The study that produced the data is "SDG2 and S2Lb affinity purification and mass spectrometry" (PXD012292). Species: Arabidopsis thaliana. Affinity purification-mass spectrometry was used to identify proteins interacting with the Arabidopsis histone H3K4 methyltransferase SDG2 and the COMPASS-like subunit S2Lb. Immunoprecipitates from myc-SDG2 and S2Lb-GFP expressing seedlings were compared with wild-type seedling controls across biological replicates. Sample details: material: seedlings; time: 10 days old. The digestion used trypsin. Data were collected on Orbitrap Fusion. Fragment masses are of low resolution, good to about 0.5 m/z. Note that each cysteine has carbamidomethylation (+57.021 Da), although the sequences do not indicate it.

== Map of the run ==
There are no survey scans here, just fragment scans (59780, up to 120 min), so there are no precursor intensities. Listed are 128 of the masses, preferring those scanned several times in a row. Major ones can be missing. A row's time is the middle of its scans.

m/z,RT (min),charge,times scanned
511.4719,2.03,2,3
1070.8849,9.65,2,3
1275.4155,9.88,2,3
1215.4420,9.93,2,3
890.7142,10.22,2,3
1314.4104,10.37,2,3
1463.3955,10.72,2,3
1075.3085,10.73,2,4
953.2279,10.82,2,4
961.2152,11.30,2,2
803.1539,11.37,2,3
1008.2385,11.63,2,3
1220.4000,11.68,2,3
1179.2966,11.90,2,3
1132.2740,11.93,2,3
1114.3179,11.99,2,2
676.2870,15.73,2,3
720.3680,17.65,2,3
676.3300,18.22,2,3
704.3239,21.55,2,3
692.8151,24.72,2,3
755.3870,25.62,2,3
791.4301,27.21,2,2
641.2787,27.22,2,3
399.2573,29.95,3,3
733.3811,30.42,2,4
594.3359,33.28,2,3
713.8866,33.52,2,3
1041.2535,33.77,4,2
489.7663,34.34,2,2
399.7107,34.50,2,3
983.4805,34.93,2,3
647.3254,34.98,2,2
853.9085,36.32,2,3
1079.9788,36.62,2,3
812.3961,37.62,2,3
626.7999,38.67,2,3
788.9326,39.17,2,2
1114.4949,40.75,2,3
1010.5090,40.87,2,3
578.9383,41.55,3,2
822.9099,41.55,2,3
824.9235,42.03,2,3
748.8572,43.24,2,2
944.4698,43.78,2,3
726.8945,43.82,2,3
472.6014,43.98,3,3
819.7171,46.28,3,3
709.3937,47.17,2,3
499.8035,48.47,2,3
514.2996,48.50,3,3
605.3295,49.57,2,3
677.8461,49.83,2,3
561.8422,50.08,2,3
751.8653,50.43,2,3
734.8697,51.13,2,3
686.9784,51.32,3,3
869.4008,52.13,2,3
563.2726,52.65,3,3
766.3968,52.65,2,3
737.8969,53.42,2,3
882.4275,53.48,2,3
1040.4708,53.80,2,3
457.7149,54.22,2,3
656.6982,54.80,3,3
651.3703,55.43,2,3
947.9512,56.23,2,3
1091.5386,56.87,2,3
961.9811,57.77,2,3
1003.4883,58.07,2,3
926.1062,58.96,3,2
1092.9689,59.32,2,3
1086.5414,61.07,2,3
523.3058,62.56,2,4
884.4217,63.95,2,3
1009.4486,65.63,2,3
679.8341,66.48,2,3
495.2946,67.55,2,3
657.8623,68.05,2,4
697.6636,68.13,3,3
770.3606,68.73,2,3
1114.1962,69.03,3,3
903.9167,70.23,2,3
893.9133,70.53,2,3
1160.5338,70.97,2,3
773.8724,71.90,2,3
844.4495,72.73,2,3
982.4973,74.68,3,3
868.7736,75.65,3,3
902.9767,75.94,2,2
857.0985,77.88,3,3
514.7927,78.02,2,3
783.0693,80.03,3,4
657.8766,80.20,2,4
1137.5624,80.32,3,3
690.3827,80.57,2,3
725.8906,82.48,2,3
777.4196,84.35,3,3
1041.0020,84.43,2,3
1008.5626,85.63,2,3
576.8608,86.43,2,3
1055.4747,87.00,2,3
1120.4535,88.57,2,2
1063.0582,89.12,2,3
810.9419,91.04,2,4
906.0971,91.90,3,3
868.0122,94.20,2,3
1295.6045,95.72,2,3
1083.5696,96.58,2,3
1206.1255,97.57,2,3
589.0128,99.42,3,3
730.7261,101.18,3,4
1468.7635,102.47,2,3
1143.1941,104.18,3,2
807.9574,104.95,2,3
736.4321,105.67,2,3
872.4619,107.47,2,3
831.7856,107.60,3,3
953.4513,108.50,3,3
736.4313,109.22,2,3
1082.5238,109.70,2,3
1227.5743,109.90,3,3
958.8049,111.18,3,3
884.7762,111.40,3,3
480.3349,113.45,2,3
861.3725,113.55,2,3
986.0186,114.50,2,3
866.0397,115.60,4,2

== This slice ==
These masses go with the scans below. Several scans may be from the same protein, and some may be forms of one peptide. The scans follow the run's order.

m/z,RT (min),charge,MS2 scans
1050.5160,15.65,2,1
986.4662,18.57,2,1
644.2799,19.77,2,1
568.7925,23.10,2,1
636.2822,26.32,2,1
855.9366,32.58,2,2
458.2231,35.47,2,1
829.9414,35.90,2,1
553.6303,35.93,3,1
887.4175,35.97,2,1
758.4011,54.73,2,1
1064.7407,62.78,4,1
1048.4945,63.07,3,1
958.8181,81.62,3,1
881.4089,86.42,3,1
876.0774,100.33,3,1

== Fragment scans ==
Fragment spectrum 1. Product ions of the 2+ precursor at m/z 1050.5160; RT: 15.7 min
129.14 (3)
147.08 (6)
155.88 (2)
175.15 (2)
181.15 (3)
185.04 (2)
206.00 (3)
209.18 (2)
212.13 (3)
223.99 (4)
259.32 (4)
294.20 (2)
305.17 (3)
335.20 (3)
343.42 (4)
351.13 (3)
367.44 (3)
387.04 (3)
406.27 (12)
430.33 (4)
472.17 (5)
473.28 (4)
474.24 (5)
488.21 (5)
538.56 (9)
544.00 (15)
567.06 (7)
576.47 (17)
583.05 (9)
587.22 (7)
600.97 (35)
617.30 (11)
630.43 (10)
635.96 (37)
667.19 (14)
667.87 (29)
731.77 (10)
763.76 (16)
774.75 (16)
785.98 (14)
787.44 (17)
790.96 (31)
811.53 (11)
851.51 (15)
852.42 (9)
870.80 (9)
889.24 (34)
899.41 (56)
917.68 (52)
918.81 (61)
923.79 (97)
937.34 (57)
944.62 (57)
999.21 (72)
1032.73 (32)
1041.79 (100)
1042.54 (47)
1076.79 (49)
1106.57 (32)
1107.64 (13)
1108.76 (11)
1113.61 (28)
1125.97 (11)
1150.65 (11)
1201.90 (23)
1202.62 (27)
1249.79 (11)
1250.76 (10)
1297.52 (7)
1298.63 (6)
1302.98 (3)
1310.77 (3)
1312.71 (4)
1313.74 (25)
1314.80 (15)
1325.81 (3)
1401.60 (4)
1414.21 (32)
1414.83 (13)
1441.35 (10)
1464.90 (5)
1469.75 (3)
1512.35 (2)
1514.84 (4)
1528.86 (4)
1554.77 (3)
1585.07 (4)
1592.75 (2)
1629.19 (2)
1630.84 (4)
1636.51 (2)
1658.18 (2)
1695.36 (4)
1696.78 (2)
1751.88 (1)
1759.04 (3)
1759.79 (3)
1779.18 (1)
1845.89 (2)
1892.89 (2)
Ranked matches:
1. KNVETNTPEHVSQTETSAK: 98%
Assigned peaks:
y1+ +K	147.08
y3+ +SA	305.17
y4+ +T	406.27
y6+ +TE	635.96
y8+ +SQ	851.51
y12+	1313.74
y13+ +T	1414.21
b7+	787.44
b10+ +PEH	1150.65
y16-H2O++	870.80
y10++ or a5+	544.00
prec-H2O++	1041.79
y8+ isotope	852.42
y12+ isotope	1314.80

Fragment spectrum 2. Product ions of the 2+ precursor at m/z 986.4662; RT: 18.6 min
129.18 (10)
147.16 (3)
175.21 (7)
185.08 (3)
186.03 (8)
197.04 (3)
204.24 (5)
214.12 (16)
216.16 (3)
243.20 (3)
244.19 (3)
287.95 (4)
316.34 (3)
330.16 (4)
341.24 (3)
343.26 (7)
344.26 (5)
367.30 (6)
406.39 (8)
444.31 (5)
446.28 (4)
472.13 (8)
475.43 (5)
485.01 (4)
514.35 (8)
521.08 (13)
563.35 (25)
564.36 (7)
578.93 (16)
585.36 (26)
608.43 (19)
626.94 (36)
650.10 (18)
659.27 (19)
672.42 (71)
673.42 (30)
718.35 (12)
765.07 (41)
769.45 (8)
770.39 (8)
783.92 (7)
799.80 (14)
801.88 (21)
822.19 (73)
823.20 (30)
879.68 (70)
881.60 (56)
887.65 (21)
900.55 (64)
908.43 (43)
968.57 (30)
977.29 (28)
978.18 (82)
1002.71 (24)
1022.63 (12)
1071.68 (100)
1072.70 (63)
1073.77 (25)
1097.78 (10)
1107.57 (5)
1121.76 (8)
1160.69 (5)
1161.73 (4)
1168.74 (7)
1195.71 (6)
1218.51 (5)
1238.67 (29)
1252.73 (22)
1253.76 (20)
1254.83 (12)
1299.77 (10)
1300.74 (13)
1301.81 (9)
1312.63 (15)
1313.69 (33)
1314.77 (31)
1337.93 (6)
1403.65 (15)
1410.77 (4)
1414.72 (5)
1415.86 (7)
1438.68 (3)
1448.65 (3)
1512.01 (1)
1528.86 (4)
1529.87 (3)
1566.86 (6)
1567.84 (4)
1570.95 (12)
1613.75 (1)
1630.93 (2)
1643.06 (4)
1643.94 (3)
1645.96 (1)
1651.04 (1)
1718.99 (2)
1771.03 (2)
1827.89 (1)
Relative to scan 1, this peptide measures about 128.10 Da lighter. Recurring here: that scan's y1+, y4+ and y12+. Moved by the same mass: that scan's b7+ to 659.27 (b6+ here), b10+ to 1022.63 (b9+ here).
Ranked matches:
1. NVETNTPEHVSQTETSAK: 98%
Assigned peaks:
y1+ +K	147.16
y4+ +TSA	406.39
y12+	1313.69
y13+ +T	1414.72
y14+ +N	1528.86
y14++	765.07
y16++ +ET	879.68
b2+ +NV	214.12
b3+ +E	343.26
b4+ +T	444.31
b6+ +NT	659.27
b9+ +PEH	1022.63
b10+ +V	1121.76
b14+	1566.86
y1-H2O+	129.18
b2-NH3+	197.04
a2+	186.03
prec-H2O++	977.29
y12+ isotope	1314.77
y14+ isotope	1529.87
b14+ isotope	1567.84

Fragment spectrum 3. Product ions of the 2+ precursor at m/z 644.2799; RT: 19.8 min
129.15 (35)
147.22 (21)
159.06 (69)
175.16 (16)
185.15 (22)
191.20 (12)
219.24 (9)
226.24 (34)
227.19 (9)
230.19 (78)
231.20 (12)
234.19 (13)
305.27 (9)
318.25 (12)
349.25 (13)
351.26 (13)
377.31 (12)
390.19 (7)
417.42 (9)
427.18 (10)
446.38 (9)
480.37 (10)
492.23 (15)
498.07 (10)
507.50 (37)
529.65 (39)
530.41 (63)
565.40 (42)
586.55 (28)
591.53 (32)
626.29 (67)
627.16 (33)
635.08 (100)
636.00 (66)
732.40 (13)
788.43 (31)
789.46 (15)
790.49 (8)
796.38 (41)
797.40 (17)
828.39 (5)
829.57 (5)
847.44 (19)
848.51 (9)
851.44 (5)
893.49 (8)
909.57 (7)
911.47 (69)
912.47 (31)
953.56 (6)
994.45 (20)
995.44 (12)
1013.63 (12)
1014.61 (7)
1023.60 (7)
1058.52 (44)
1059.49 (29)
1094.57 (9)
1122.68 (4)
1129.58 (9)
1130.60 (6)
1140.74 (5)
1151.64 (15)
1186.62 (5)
Ranked matches:
1. TGAFDTTNEGM(+15.99)K: 99%
Assigned peaks:
y1+ +K	147.22
y3+ +GM(+15.99)	351.26
y4+ +E	480.37
y7+ +TTN	796.38
y8+ +D	911.47
y9+ +F	1058.52
y9++	529.65
y10+ +A	1129.58
y10++	565.40
y11+ +G	1186.62
b2+ +TG	159.06
b3+ +A	230.19
b4+ +F	377.31
b5+ +D	492.23
b10+	994.45
y1-H2O+	129.15
y8-H2O+	893.49
a4+	349.25
a9+	909.57
prec-H2O++	635.08
y7+ isotope	797.40
y8+ isotope	912.47
b10+ isotope	995.44
y9+ isotope	1059.49
y10+ isotope	1130.60

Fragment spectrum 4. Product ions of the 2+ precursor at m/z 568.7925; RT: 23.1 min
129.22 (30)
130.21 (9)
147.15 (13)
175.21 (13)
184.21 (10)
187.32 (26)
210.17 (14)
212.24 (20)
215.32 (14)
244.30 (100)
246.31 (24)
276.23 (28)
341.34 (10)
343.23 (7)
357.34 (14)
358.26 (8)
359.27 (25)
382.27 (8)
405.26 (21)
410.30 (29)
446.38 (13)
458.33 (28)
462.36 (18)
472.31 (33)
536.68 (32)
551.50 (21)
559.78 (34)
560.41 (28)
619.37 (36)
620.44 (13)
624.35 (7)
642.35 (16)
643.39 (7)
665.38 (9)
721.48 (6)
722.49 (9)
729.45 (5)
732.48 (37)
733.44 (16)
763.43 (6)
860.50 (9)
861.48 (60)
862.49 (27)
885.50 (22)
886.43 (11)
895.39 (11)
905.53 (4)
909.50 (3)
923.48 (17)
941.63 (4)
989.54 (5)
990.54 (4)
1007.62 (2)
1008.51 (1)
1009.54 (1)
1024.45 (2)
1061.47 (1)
Ranked matches:
1. M(+15.99)KEIFPEAR: 99%
Assigned peaks:
y1+ +R	175.21
y2+ +A	246.31
y4+ +PE	472.31
y5+ +F	619.37
y6+ +I	732.48
y7+ +E	861.48
y8+ +K	989.54
b2+ +M(+15.99)K	276.23
b3+ +E	405.26
b5+ +IF	665.38
b7++ +PE	446.38
y3-H2O+	357.34
prec-H2O++	559.78
y5+ isotope	620.44
y6+ isotope	733.44
y7+ isotope	862.49
y8+ isotope	990.54

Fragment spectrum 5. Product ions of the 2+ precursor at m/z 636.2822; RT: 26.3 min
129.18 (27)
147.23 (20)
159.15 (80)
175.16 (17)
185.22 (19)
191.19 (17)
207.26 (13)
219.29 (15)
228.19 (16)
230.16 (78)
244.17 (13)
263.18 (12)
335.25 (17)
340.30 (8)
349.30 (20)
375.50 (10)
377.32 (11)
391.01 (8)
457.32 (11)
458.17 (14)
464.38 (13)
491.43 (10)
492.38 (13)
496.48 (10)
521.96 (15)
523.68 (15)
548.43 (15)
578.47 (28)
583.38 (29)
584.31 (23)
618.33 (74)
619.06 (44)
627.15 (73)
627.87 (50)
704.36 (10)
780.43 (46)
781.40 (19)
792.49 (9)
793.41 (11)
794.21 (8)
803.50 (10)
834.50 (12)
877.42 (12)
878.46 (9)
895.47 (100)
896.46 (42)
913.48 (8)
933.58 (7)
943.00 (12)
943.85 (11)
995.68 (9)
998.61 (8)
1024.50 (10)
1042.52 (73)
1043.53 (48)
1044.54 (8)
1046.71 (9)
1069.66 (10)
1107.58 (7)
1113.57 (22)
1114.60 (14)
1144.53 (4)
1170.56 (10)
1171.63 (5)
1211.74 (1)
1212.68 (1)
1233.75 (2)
Compared with scan 3, the neutral mass is about 16.00 Da lighter. The peaks in common include scan 3's b2+, b3+, b4+, b5+ and y1+. Moved by the same mass: that scan's y3+ to 335.25, y4+ to 464.38, y7+ to 780.43, y8+ to 895.47, y9+ to 1042.52.
Ranked matches:
1. TGAFDTTNEGMK: 99%
Assigned peaks:
y1+ +K	147.23
y3+ +GM	335.25
y4+ +E	464.38
y5+ +N	578.47
y6++ +T	340.30
y7+ +T	780.43
y7++	391.01
y8+ +D	895.47
y9+ +F	1042.52
y9++	521.96
y10+ +A	1113.57
y11+ +G	1170.56
b2+ +TG	159.15
b3+ +A	230.16
b4+ +F	377.32
b5+ +D	492.38
y1-H2O+	129.18
y8-H2O+	877.42
y9-H2O+	1024.50
b11-H2O+	1107.58
a4+	349.30
prec-H2O++	627.15
y7+ isotope	781.40
y8+ isotope	896.46
y9+ isotope	1043.53
y10+ isotope	1114.60
y11+ isotope	1171.63

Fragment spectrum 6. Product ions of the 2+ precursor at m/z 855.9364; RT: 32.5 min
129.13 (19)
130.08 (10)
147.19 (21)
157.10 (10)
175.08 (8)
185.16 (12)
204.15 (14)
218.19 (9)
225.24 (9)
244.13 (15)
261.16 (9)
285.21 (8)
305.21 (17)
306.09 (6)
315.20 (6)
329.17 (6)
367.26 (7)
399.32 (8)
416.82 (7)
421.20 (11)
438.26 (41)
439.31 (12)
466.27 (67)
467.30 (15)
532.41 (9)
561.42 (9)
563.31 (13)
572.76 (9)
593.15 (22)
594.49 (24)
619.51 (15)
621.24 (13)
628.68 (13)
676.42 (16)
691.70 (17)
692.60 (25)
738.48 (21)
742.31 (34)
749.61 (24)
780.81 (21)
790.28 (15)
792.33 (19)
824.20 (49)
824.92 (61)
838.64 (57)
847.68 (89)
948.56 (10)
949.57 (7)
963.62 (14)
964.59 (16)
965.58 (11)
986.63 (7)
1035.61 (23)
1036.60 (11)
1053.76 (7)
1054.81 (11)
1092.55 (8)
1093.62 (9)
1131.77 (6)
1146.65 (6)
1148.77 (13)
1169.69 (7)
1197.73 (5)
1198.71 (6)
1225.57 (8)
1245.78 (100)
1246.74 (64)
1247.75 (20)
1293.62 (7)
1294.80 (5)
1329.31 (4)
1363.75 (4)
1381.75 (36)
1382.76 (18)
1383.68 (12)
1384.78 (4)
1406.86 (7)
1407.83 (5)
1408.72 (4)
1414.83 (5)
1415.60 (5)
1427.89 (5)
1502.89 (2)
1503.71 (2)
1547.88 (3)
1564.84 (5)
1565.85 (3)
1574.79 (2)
Ranked matches:
1. VNDHPISTVESNLSAK: 99%
Assigned peaks:
y1+ +K	147.19
y2+ +A	218.19
y3+ +S	305.21
y5+ +NL	532.41
y6+ +S	619.51
y9+ +TVE	948.56
y10+ +S	1035.61
y11+ +I	1148.77
y12+ +P	1245.78
y13+ +H	1382.76
y14++ +D	749.61
b3+ +VND	329.17
b4+ +H	466.27
b5+ +P	563.31
b6+ +I	676.42
b9+ +STV	963.62
b10+ +E	1092.55
b12+ +SN	1293.62
b13+ +L	1406.86
b15+ +SA	1564.84
y1-H2O+	129.13
y11-NH3+	1131.77
b15-NH3+	1547.88
a4+	438.26
b4+ isotope	467.30
y9+ isotope	949.57
y10+ isotope	1036.60
y12+ isotope	1246.74
b12+ isotope	1294.80
y13+ isotope	1383.68
b13+ isotope	1407.83
b15+ isotope	1565.85

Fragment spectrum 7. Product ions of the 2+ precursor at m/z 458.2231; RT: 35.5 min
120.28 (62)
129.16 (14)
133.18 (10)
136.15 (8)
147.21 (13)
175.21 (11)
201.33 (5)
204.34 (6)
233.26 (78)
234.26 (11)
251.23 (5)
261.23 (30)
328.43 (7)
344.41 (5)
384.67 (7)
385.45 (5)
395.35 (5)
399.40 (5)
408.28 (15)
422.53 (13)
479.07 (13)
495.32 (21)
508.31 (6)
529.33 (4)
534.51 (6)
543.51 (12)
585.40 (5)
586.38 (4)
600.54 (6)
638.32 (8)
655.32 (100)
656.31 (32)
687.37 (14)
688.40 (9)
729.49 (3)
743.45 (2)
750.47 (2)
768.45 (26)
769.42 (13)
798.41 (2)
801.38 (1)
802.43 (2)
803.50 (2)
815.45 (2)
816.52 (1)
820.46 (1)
Ranked matches:
1. FLCSFGGK: 99%
Assigned peaks:
y1+ +K	147.21
y2+ +G	204.34
y4+ +FG	408.28
y5+ +S	495.32
y6+ +C	655.32
y7+ +L	768.45
y7++	384.67
b4+	508.31
b7+ +FGG	769.42
y1-H2O+	129.16
y7-H2O+	750.47
a2+	233.26
y3+ or b2+	261.23
y6+ isotope	656.31

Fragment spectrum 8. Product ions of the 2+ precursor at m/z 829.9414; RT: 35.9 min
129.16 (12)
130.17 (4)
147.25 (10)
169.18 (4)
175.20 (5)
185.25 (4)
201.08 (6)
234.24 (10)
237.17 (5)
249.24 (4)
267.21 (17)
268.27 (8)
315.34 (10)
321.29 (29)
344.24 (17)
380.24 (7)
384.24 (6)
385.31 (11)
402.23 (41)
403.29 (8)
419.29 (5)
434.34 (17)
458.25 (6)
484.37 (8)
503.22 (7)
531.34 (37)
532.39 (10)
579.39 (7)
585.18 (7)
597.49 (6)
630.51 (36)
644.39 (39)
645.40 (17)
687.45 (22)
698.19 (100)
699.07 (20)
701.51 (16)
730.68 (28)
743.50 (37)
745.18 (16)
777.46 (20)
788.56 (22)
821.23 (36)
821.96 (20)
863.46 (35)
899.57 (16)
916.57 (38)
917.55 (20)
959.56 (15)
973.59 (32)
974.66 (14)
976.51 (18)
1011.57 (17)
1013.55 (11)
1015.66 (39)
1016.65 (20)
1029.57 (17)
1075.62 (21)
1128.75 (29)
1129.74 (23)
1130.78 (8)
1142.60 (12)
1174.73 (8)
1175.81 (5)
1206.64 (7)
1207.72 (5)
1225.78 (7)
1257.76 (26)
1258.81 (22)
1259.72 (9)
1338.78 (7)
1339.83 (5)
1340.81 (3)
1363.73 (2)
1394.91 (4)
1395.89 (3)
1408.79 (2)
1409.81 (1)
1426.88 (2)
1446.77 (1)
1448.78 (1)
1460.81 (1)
Ranked matches:
1. TYHELVQSAPVISSK: 99%
Assigned peaks:
y1+ +K	147.25
y2+ +S	234.24
y3+ +S	321.29
y4+ +I	434.34
y6+ +PV	630.51
y7+ +A	701.51
y8+ +S	788.56
y9+ +Q	916.57
y10+ +V	1015.66
y11+ +L	1128.75
y12+ +E	1257.76
y13+ +H	1394.91
y13++	698.19
b3+ +TYH	402.23
b4+ +E	531.34
b5+ +L	644.39
b6+ +V	743.50
b9+ +QSA	1029.57
b11+ +PV	1225.78
b12+ +I	1338.78
y1-H2O+	129.16
y9-NH3+	899.57
b3-H2O+	384.24
b9-H2O+	1011.57
b13-NH3+	1408.79
a2+	237.17
a4+	503.22
prec-H2O++	821.23
b3+ isotope	403.29
b4+ isotope	532.39
b5+ isotope	645.40
y9+ isotope	917.55
y10+ isotope	1016.65
y11+ isotope	1129.74
y12+ isotope	1258.81
b12+ isotope	1339.83
y13+ isotope	1395.89
b13-NH3+ isotope	1409.81

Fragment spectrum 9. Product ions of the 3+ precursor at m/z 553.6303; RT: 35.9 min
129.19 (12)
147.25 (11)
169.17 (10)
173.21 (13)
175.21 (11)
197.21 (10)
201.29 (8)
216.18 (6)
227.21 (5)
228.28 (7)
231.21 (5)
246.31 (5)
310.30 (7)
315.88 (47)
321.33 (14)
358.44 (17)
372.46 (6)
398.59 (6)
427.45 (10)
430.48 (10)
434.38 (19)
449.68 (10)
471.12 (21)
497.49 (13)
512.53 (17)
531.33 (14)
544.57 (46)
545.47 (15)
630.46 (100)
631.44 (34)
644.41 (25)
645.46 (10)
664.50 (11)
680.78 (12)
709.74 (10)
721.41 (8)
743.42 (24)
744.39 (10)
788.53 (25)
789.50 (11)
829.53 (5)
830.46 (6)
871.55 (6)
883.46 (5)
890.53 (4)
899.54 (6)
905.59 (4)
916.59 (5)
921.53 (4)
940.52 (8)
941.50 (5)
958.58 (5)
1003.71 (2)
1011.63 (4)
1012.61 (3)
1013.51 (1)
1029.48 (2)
The same neutral mass as scan 8, in a different charge state and at about the same time. Recurring here: that scan's b6+, b9+, y1+, y3+, y4+, y6+, y8+ and y9+.
Ranked matches:
1. TYHELVQSAPVISSK: 99%
Assigned peaks:
y1+ +K	147.25
y3+ +SS	321.33
y4+ +I	434.38
y6+ +PV	630.46
y6++	315.88
y8+ +SA	788.53
y9+ +Q	916.59
b4+	531.33
b5+ +L	644.41
b6+ +V	743.42
b6++	372.46
b7+ +Q	871.55
b8+ +S	958.58
b9+ +A	1029.48
y1-H2O+	129.19
y2-H2O+	216.18
y9-NH3+	899.54
b7-H2O++	427.45
b8-H2O+	940.52
b9-H2O+	1011.63
y6+ isotope	631.44
b5+ isotope	645.46
b6+ isotope	744.39
y8+ isotope	789.50

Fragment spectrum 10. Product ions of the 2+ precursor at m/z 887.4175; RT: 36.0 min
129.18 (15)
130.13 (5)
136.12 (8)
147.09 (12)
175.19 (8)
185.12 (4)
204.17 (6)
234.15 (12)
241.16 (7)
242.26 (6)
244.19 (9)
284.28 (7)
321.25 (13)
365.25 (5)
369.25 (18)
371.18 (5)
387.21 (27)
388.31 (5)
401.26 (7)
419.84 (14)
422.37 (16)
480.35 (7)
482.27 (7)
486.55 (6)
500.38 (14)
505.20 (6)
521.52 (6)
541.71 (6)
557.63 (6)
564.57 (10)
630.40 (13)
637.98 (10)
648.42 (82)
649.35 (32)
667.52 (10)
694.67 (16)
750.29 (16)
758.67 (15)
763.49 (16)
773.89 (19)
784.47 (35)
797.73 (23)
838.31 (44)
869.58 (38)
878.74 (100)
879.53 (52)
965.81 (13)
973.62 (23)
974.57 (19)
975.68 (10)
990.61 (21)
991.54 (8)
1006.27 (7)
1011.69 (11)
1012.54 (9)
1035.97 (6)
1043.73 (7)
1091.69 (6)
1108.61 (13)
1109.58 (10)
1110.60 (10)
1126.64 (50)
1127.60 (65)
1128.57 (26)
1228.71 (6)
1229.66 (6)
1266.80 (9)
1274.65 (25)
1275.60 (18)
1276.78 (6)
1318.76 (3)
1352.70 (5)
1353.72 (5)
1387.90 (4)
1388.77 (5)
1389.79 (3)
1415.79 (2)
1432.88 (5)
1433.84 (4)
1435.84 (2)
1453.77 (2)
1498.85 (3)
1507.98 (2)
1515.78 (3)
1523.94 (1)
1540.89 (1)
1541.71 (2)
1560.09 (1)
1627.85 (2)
Ranked matches:
1. EEQIFHVQDPETSSK: 99%
Assigned peaks:
y1+ +K	147.09
y2+ +S	234.15
y3+ +S	321.25
y4+ +T	422.37
y6+ +PE	648.42
y7+ +D	763.49
y9+ +VQ	990.61
y10+ +H	1127.60
y10++	564.57
y11+ +F	1274.65
y11++	637.98
y12+ +I	1387.90
y12++	694.67
y13+ +Q	1515.78
y13++	758.67
b3+ +EEQ	387.21
b4+ +I	500.38
b6+ +FH	784.47
b8+ +VQ	1011.69
b9+ +D	1126.64
b11+ +PE	1352.70
b12+ +T	1453.77
b13+ +S	1540.89
y1-H2O+	129.18
y9-NH3+	973.62
y13-NH3+	1498.85
b2-H2O+	241.16
b3-H2O+	369.25
b4-H2O+	482.27
b9-H2O+	1108.61
b12-H2O+	1435.84
b5-NH3+ or y6-H2O+	630.40
prec-H2O++	878.74
b3+ isotope	388.31
y6+ isotope	649.35
y9+ isotope	991.54
y10+ isotope	1128.57
y11+ isotope	1275.60
b11+ isotope	1353.72
y12+ isotope	1388.77

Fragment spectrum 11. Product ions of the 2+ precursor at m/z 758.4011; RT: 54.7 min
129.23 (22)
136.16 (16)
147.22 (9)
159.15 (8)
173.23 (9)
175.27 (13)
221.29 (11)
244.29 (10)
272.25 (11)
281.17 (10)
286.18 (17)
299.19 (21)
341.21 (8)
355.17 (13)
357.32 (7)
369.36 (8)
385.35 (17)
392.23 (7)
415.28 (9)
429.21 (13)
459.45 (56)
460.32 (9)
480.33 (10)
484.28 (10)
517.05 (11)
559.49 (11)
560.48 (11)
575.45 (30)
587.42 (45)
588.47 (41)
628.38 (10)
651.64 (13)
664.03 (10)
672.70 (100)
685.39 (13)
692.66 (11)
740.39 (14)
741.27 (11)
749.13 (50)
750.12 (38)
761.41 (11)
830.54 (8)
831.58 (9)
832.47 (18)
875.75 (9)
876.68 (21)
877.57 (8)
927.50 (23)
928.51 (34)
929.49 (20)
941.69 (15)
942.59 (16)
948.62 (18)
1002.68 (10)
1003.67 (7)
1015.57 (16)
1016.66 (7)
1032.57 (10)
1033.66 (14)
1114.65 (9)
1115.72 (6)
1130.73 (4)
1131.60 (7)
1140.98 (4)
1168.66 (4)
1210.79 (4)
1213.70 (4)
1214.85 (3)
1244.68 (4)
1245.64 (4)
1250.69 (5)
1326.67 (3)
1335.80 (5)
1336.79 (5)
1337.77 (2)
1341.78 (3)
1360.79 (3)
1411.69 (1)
Ranked matches:
1. GDIVVDINDRFPR: 99%
Assigned peaks:
y1+ +R	175.27
y2+ +P	272.25
y4+ +RF	575.45
y7++ +IND	459.45
y8+ +D	1032.57
y8++	517.05
y9+ +V	1131.60
y11++ +IV	672.70
b2+ +GD	173.23
b3+ +I	286.18
b4+ +V	385.35
b5+ +V	484.28
b9+	941.69
b11+ +RF	1244.68
b12+ +P	1341.78
y8-NH3+	1015.57
y9-NH3+	1114.65
y10-NH3+	1213.70
y11-NH3+	1326.67
a4+	357.32
prec-H2O++	749.13
y8-NH3+ isotope	1016.66
y9-NH3+ isotope	1115.72
y10-NH3+ isotope	1214.85
b11+ isotope	1245.64

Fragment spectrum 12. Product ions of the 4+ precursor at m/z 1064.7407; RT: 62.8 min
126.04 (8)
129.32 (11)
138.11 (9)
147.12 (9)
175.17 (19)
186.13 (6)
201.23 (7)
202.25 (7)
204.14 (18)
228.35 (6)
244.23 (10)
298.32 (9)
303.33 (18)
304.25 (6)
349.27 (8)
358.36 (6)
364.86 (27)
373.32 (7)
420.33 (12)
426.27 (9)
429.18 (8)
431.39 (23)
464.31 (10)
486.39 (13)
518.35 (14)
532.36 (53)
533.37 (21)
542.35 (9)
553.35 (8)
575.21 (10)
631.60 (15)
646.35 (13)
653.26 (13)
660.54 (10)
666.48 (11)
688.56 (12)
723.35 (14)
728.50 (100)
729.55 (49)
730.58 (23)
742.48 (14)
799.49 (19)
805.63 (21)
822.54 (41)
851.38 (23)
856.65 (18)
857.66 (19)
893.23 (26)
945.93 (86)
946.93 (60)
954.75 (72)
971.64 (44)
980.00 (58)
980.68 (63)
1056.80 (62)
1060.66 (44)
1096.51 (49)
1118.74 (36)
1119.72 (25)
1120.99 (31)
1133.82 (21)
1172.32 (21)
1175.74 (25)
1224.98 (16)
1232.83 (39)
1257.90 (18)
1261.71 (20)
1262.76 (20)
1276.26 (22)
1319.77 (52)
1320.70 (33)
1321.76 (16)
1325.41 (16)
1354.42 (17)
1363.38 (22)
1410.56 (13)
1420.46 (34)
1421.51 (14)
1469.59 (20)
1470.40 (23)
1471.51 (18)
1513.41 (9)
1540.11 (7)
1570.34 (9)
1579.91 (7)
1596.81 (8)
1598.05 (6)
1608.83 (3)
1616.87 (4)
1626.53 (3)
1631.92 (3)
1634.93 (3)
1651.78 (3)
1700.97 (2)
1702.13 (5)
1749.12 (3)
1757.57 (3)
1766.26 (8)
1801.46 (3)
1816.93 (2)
Ranked matches:
1. KNQDNQFCLLGGFSVSGHGTSNNSSSNVSNFDQPVTQQR: 99%
Assigned peaks:
y1+ +R	175.17
y2+ +Q	303.33
y3+ +Q	431.39
y4+ +T	532.36
y7+ +QPV	856.65
y8+ +D	971.64
y9+ +F	1118.74
y10+ +N	1232.83
y11+ +S	1319.77
y17++	954.75
y35+++	1257.90
b3++ +KNQ	186.13
b4+ +D	486.39
b8++	518.35
b9++ +L	575.21
b10+ +L	1261.71
b12++ +GG	688.56
b14++ +FS	805.63
b28+++	980.00
b32++	1700.97
b6++ or y6++	364.86
b10++ or y5+	631.60
y6+ or b6+	728.50
b28++ or y28++	1469.59
prec-H2O++++	1060.66
y4+ isotope	533.37
y9+ isotope	1119.72
b10+ isotope	1262.76
y11+ isotope	1320.70

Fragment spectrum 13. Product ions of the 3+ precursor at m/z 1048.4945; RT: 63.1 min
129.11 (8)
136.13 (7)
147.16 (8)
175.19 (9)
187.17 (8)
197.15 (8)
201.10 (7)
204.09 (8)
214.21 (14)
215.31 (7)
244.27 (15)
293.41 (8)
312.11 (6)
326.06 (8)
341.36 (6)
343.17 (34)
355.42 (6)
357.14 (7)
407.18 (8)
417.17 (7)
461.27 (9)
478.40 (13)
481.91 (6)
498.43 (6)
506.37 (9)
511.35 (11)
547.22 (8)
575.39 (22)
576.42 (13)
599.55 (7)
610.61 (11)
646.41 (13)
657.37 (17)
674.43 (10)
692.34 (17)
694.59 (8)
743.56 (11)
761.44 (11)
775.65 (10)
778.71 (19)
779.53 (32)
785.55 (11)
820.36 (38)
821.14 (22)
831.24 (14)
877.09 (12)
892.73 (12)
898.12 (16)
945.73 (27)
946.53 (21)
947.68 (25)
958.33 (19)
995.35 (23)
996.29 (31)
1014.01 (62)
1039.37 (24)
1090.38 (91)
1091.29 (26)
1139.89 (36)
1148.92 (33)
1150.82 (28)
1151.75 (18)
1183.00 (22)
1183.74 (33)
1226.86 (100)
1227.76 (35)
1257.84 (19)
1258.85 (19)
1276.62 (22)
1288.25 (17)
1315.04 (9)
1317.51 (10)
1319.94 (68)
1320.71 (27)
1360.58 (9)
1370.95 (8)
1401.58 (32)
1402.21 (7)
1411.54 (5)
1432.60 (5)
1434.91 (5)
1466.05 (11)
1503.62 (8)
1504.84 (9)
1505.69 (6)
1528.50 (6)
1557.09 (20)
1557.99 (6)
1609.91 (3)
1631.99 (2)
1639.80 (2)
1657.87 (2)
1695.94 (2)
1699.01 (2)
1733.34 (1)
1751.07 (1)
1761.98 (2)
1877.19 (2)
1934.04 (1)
Ranked matches:
1. VNEYSVSSVSSDSM(+15.99)VPDQALKEEAPISMK: 99%
Assigned peaks:
y1+ +K	147.16
y4+ +ISM	478.40
y5+ +P	575.39
y6+ +A	646.41
y7+ +E	775.65
y14+	1557.09
y17++ +SM(+15.99)V	945.73
y20++ +SSD	1090.38
y21++ +V	1139.89
y22++ +S	1183.00
y23++ +S	1226.86
y25++ +SV	1319.94
y26++ +Y	1401.58
y27++ +E	1466.05
b2+ +VN	214.21
b3+ +E	343.17
b4+ +Y	506.37
b6+ +SV	692.34
y1-H2O+	129.11
y4-NH3+	461.27
b2-NH3+	197.15
b6-H2O+	674.43
b7-H2O+	761.44
b9-H2O+	947.68
b15-H2O++	785.55
Imm-Y	136.13
y14+ isotope	1557.99

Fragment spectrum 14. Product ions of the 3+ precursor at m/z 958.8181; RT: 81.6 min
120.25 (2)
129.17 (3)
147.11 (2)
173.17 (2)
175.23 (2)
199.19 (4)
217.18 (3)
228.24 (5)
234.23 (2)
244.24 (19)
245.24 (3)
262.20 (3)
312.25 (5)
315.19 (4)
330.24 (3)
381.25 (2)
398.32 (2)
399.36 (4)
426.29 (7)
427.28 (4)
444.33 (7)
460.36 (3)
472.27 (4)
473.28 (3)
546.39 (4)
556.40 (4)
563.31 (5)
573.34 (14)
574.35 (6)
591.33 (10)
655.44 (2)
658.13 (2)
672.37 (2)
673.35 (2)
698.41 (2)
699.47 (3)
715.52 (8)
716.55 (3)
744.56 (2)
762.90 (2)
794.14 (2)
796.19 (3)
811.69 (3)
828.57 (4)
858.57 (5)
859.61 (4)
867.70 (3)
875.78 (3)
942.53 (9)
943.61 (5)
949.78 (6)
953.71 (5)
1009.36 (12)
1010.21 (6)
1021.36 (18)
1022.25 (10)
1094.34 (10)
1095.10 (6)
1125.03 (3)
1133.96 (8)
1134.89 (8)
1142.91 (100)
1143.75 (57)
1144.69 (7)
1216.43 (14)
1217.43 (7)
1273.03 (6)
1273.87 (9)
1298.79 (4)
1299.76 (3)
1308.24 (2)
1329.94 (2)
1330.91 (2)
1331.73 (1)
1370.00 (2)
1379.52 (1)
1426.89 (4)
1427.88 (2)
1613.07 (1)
Ranked matches:
1. ESLNFPGLGPLHADGAGVSLNIQNNDPK: 99%
Assigned peaks:
y2+ +PK	244.24
y6+	715.52
y7+ +I	828.57
y8+ +N	942.53
y12+	1298.79
y14+ +GA	1426.89
y20++	1009.36
y22++ +GL	1094.34
y23++ +P	1142.91
y24++ +F	1216.43
y26++ +LN	1329.94
b2+ +ES	217.18
b3+ +L	330.24
b4+ +N	444.33
b5+ +F	591.33
b8+ +PGL	858.57
y1-H2O+	129.17
b2-H2O+	199.19
b3-H2O+	312.25
b4-H2O+	426.29
b5-H2O+	573.34
b15-H2O++	744.56
Imm-F	120.25
y6+ isotope	716.55
y8+ isotope	943.61
y12+ isotope	1299.76
y14+ isotope	1427.88

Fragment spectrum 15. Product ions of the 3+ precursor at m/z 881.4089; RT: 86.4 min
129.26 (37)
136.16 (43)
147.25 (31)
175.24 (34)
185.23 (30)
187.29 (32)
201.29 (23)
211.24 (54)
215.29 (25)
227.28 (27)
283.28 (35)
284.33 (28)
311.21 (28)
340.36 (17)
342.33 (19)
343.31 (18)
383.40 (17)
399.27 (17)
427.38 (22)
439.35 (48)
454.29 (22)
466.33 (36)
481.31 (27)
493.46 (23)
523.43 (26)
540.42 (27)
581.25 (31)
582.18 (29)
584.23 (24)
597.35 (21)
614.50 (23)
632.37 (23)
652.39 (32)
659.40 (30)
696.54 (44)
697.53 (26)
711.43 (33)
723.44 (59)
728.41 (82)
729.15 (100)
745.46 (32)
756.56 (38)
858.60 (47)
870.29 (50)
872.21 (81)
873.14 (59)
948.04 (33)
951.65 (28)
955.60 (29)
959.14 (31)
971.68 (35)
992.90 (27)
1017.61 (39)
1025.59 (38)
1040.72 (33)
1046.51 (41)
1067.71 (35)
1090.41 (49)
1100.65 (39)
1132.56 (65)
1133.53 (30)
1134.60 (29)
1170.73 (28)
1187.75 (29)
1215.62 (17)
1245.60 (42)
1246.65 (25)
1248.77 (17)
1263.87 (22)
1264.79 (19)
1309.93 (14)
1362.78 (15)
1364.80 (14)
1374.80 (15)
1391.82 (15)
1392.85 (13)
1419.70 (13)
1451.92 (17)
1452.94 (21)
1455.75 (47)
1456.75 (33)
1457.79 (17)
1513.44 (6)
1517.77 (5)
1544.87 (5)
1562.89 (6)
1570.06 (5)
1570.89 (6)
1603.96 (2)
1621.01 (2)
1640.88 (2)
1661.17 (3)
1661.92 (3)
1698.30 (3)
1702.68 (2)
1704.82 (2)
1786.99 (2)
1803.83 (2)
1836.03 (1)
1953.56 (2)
Ranked matches:
1. GAESTDATLNAGVPLIDFM(+15.99)AADSGM(+15.99)R: 99%
Assigned peaks:
y1+ +R	175.24
y4+ +SGM(+15.99)	466.33
y5+ +D	581.25
y6+ +A	652.39
y7+ +A	723.44
y8+ +M(+15.99)	870.29
y9+ +F	1017.61
y10+ +D	1132.56
y11+ +I	1245.60
y13+ +PL	1455.75
y13++	728.41
y18++	955.60
b2+ +GA	129.26
b7+	632.37
b13+	1187.75
y24-H2O++	1248.77
b19-H2O++	951.65
y10+ isotope	1133.53
y11+ isotope	1246.65
y13+ isotope	1456.75

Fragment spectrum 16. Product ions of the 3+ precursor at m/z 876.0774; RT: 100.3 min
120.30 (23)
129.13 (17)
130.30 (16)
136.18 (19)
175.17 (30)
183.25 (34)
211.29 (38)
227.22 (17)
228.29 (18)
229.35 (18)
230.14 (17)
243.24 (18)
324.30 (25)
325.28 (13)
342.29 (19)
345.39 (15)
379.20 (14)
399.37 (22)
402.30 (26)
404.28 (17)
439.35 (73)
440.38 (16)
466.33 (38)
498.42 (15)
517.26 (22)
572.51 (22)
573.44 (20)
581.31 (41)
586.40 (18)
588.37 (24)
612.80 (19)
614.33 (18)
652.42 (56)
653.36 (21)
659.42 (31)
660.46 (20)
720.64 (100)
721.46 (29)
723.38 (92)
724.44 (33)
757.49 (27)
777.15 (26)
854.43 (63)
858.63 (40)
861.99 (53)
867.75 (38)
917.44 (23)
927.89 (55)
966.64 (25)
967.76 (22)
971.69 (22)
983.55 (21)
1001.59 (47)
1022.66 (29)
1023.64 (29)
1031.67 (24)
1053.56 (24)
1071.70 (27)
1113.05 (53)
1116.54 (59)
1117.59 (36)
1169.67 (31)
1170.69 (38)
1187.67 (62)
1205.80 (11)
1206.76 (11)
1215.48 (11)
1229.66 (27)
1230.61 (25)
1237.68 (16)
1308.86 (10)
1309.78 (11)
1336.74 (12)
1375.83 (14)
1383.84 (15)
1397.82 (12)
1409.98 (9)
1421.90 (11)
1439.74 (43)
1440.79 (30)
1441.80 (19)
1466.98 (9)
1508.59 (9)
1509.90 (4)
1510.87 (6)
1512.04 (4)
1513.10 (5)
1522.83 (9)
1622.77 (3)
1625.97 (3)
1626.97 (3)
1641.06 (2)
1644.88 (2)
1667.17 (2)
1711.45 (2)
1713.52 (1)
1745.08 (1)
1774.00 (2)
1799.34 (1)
Compared with scan 15, this peptide measures about 15.99 Da lighter. Shared peaks include scan 15's b2+, b13+, y1+, y4+, y5+, y6+ and y7+. Moved by the same mass: that scan's y8+ to 854.43, y9+ to 1001.59, y10+ to 1116.54, y11+ to 1229.66, y13+ to 1439.74.
Ranked matches:
1. GAESTDATLNAGVPLIDFMAADSGM(+15.99)R: 99%
Assigned peaks:
y1+ +R	175.17
y3+ +GM(+15.99)	379.20
y4+ +S	466.33
y5+ +D	581.31
y6+ +A	652.42
y7+ +A	723.38
y8+ +M	854.43
y9+ +F	1001.59
y10+ +D	1116.54
y11+ +I	1229.66
y13+ +PL	1439.74
y13++	720.64
b2+ +GA	129.13
b11+	1031.67
b13+ +GV	1187.67
b15+ +PL	1397.82
b16+ +I	1510.87
b17+ +D	1625.97
y9-H2O+	983.55
b7-H2O+	614.33
b13-H2O+	1169.67
Imm-F	120.30
y6+ isotope	653.36
y7+ isotope	724.44
y10+ isotope	1117.59
y11+ isotope	1230.61
y13+ isotope	1440.79
b16+ isotope	1512.04
b17+ isotope	1626.97

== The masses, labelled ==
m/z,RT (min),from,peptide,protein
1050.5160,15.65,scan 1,KNVETNTPEHVSQTETSAK,RAF24
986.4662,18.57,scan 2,NVETNTPEHVSQTETSAK,RAF24
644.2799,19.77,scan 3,TGAFDTTNEGM(+15.99)K,RAF24
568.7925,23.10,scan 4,M(+15.99)KEIFPEAR,RAF24
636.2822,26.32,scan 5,TGAFDTTNEGMK,RAF24
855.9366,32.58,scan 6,VNDHPISTVESNLSAK,RAF24
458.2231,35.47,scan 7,FLCSFGGK,RAF24
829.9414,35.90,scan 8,TYHELVQSAPVISSK,RAF24
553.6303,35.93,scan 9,TYHELVQSAPVISSK,RAF24
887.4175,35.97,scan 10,EEQIFHVQDPETSSK,RAF24
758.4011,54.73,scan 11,GDIVVDINDRFPR,RAF24
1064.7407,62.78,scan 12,KNQDNQFCLLGGFSVSGHGTSNNSSSNVSNFDQPVTQQR,RAF24
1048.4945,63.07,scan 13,VNEYSVSSVSSDSM(+15.99)VPDQALKEEAPISMK,RAF24
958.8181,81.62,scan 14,ESLNFPGLGPLHADGAGVSLNIQNNDPK,RAF24
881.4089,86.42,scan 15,GAESTDATLNAGVPLIDFM(+15.99)AADSGM(+15.99)R,RAF24
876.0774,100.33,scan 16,GAESTDATLNAGVPLIDFMAADSGM(+15.99)R,RAF24

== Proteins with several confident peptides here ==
- Scans 1, 2, 3, 4, 5, 6, 7, 8, 9, 10, 11, 12, 13, 14, 15 and 16: 13 peptides of RAF-like serine/threonine-protein kinase 24 (RAF24, O64768). These scans cover residues 140-154, 179-186, 221-229, 451-465, 478-493, 579-607, 632-682, 766-784, 794-806, 817-844 and 939-964 of its 1257 residues.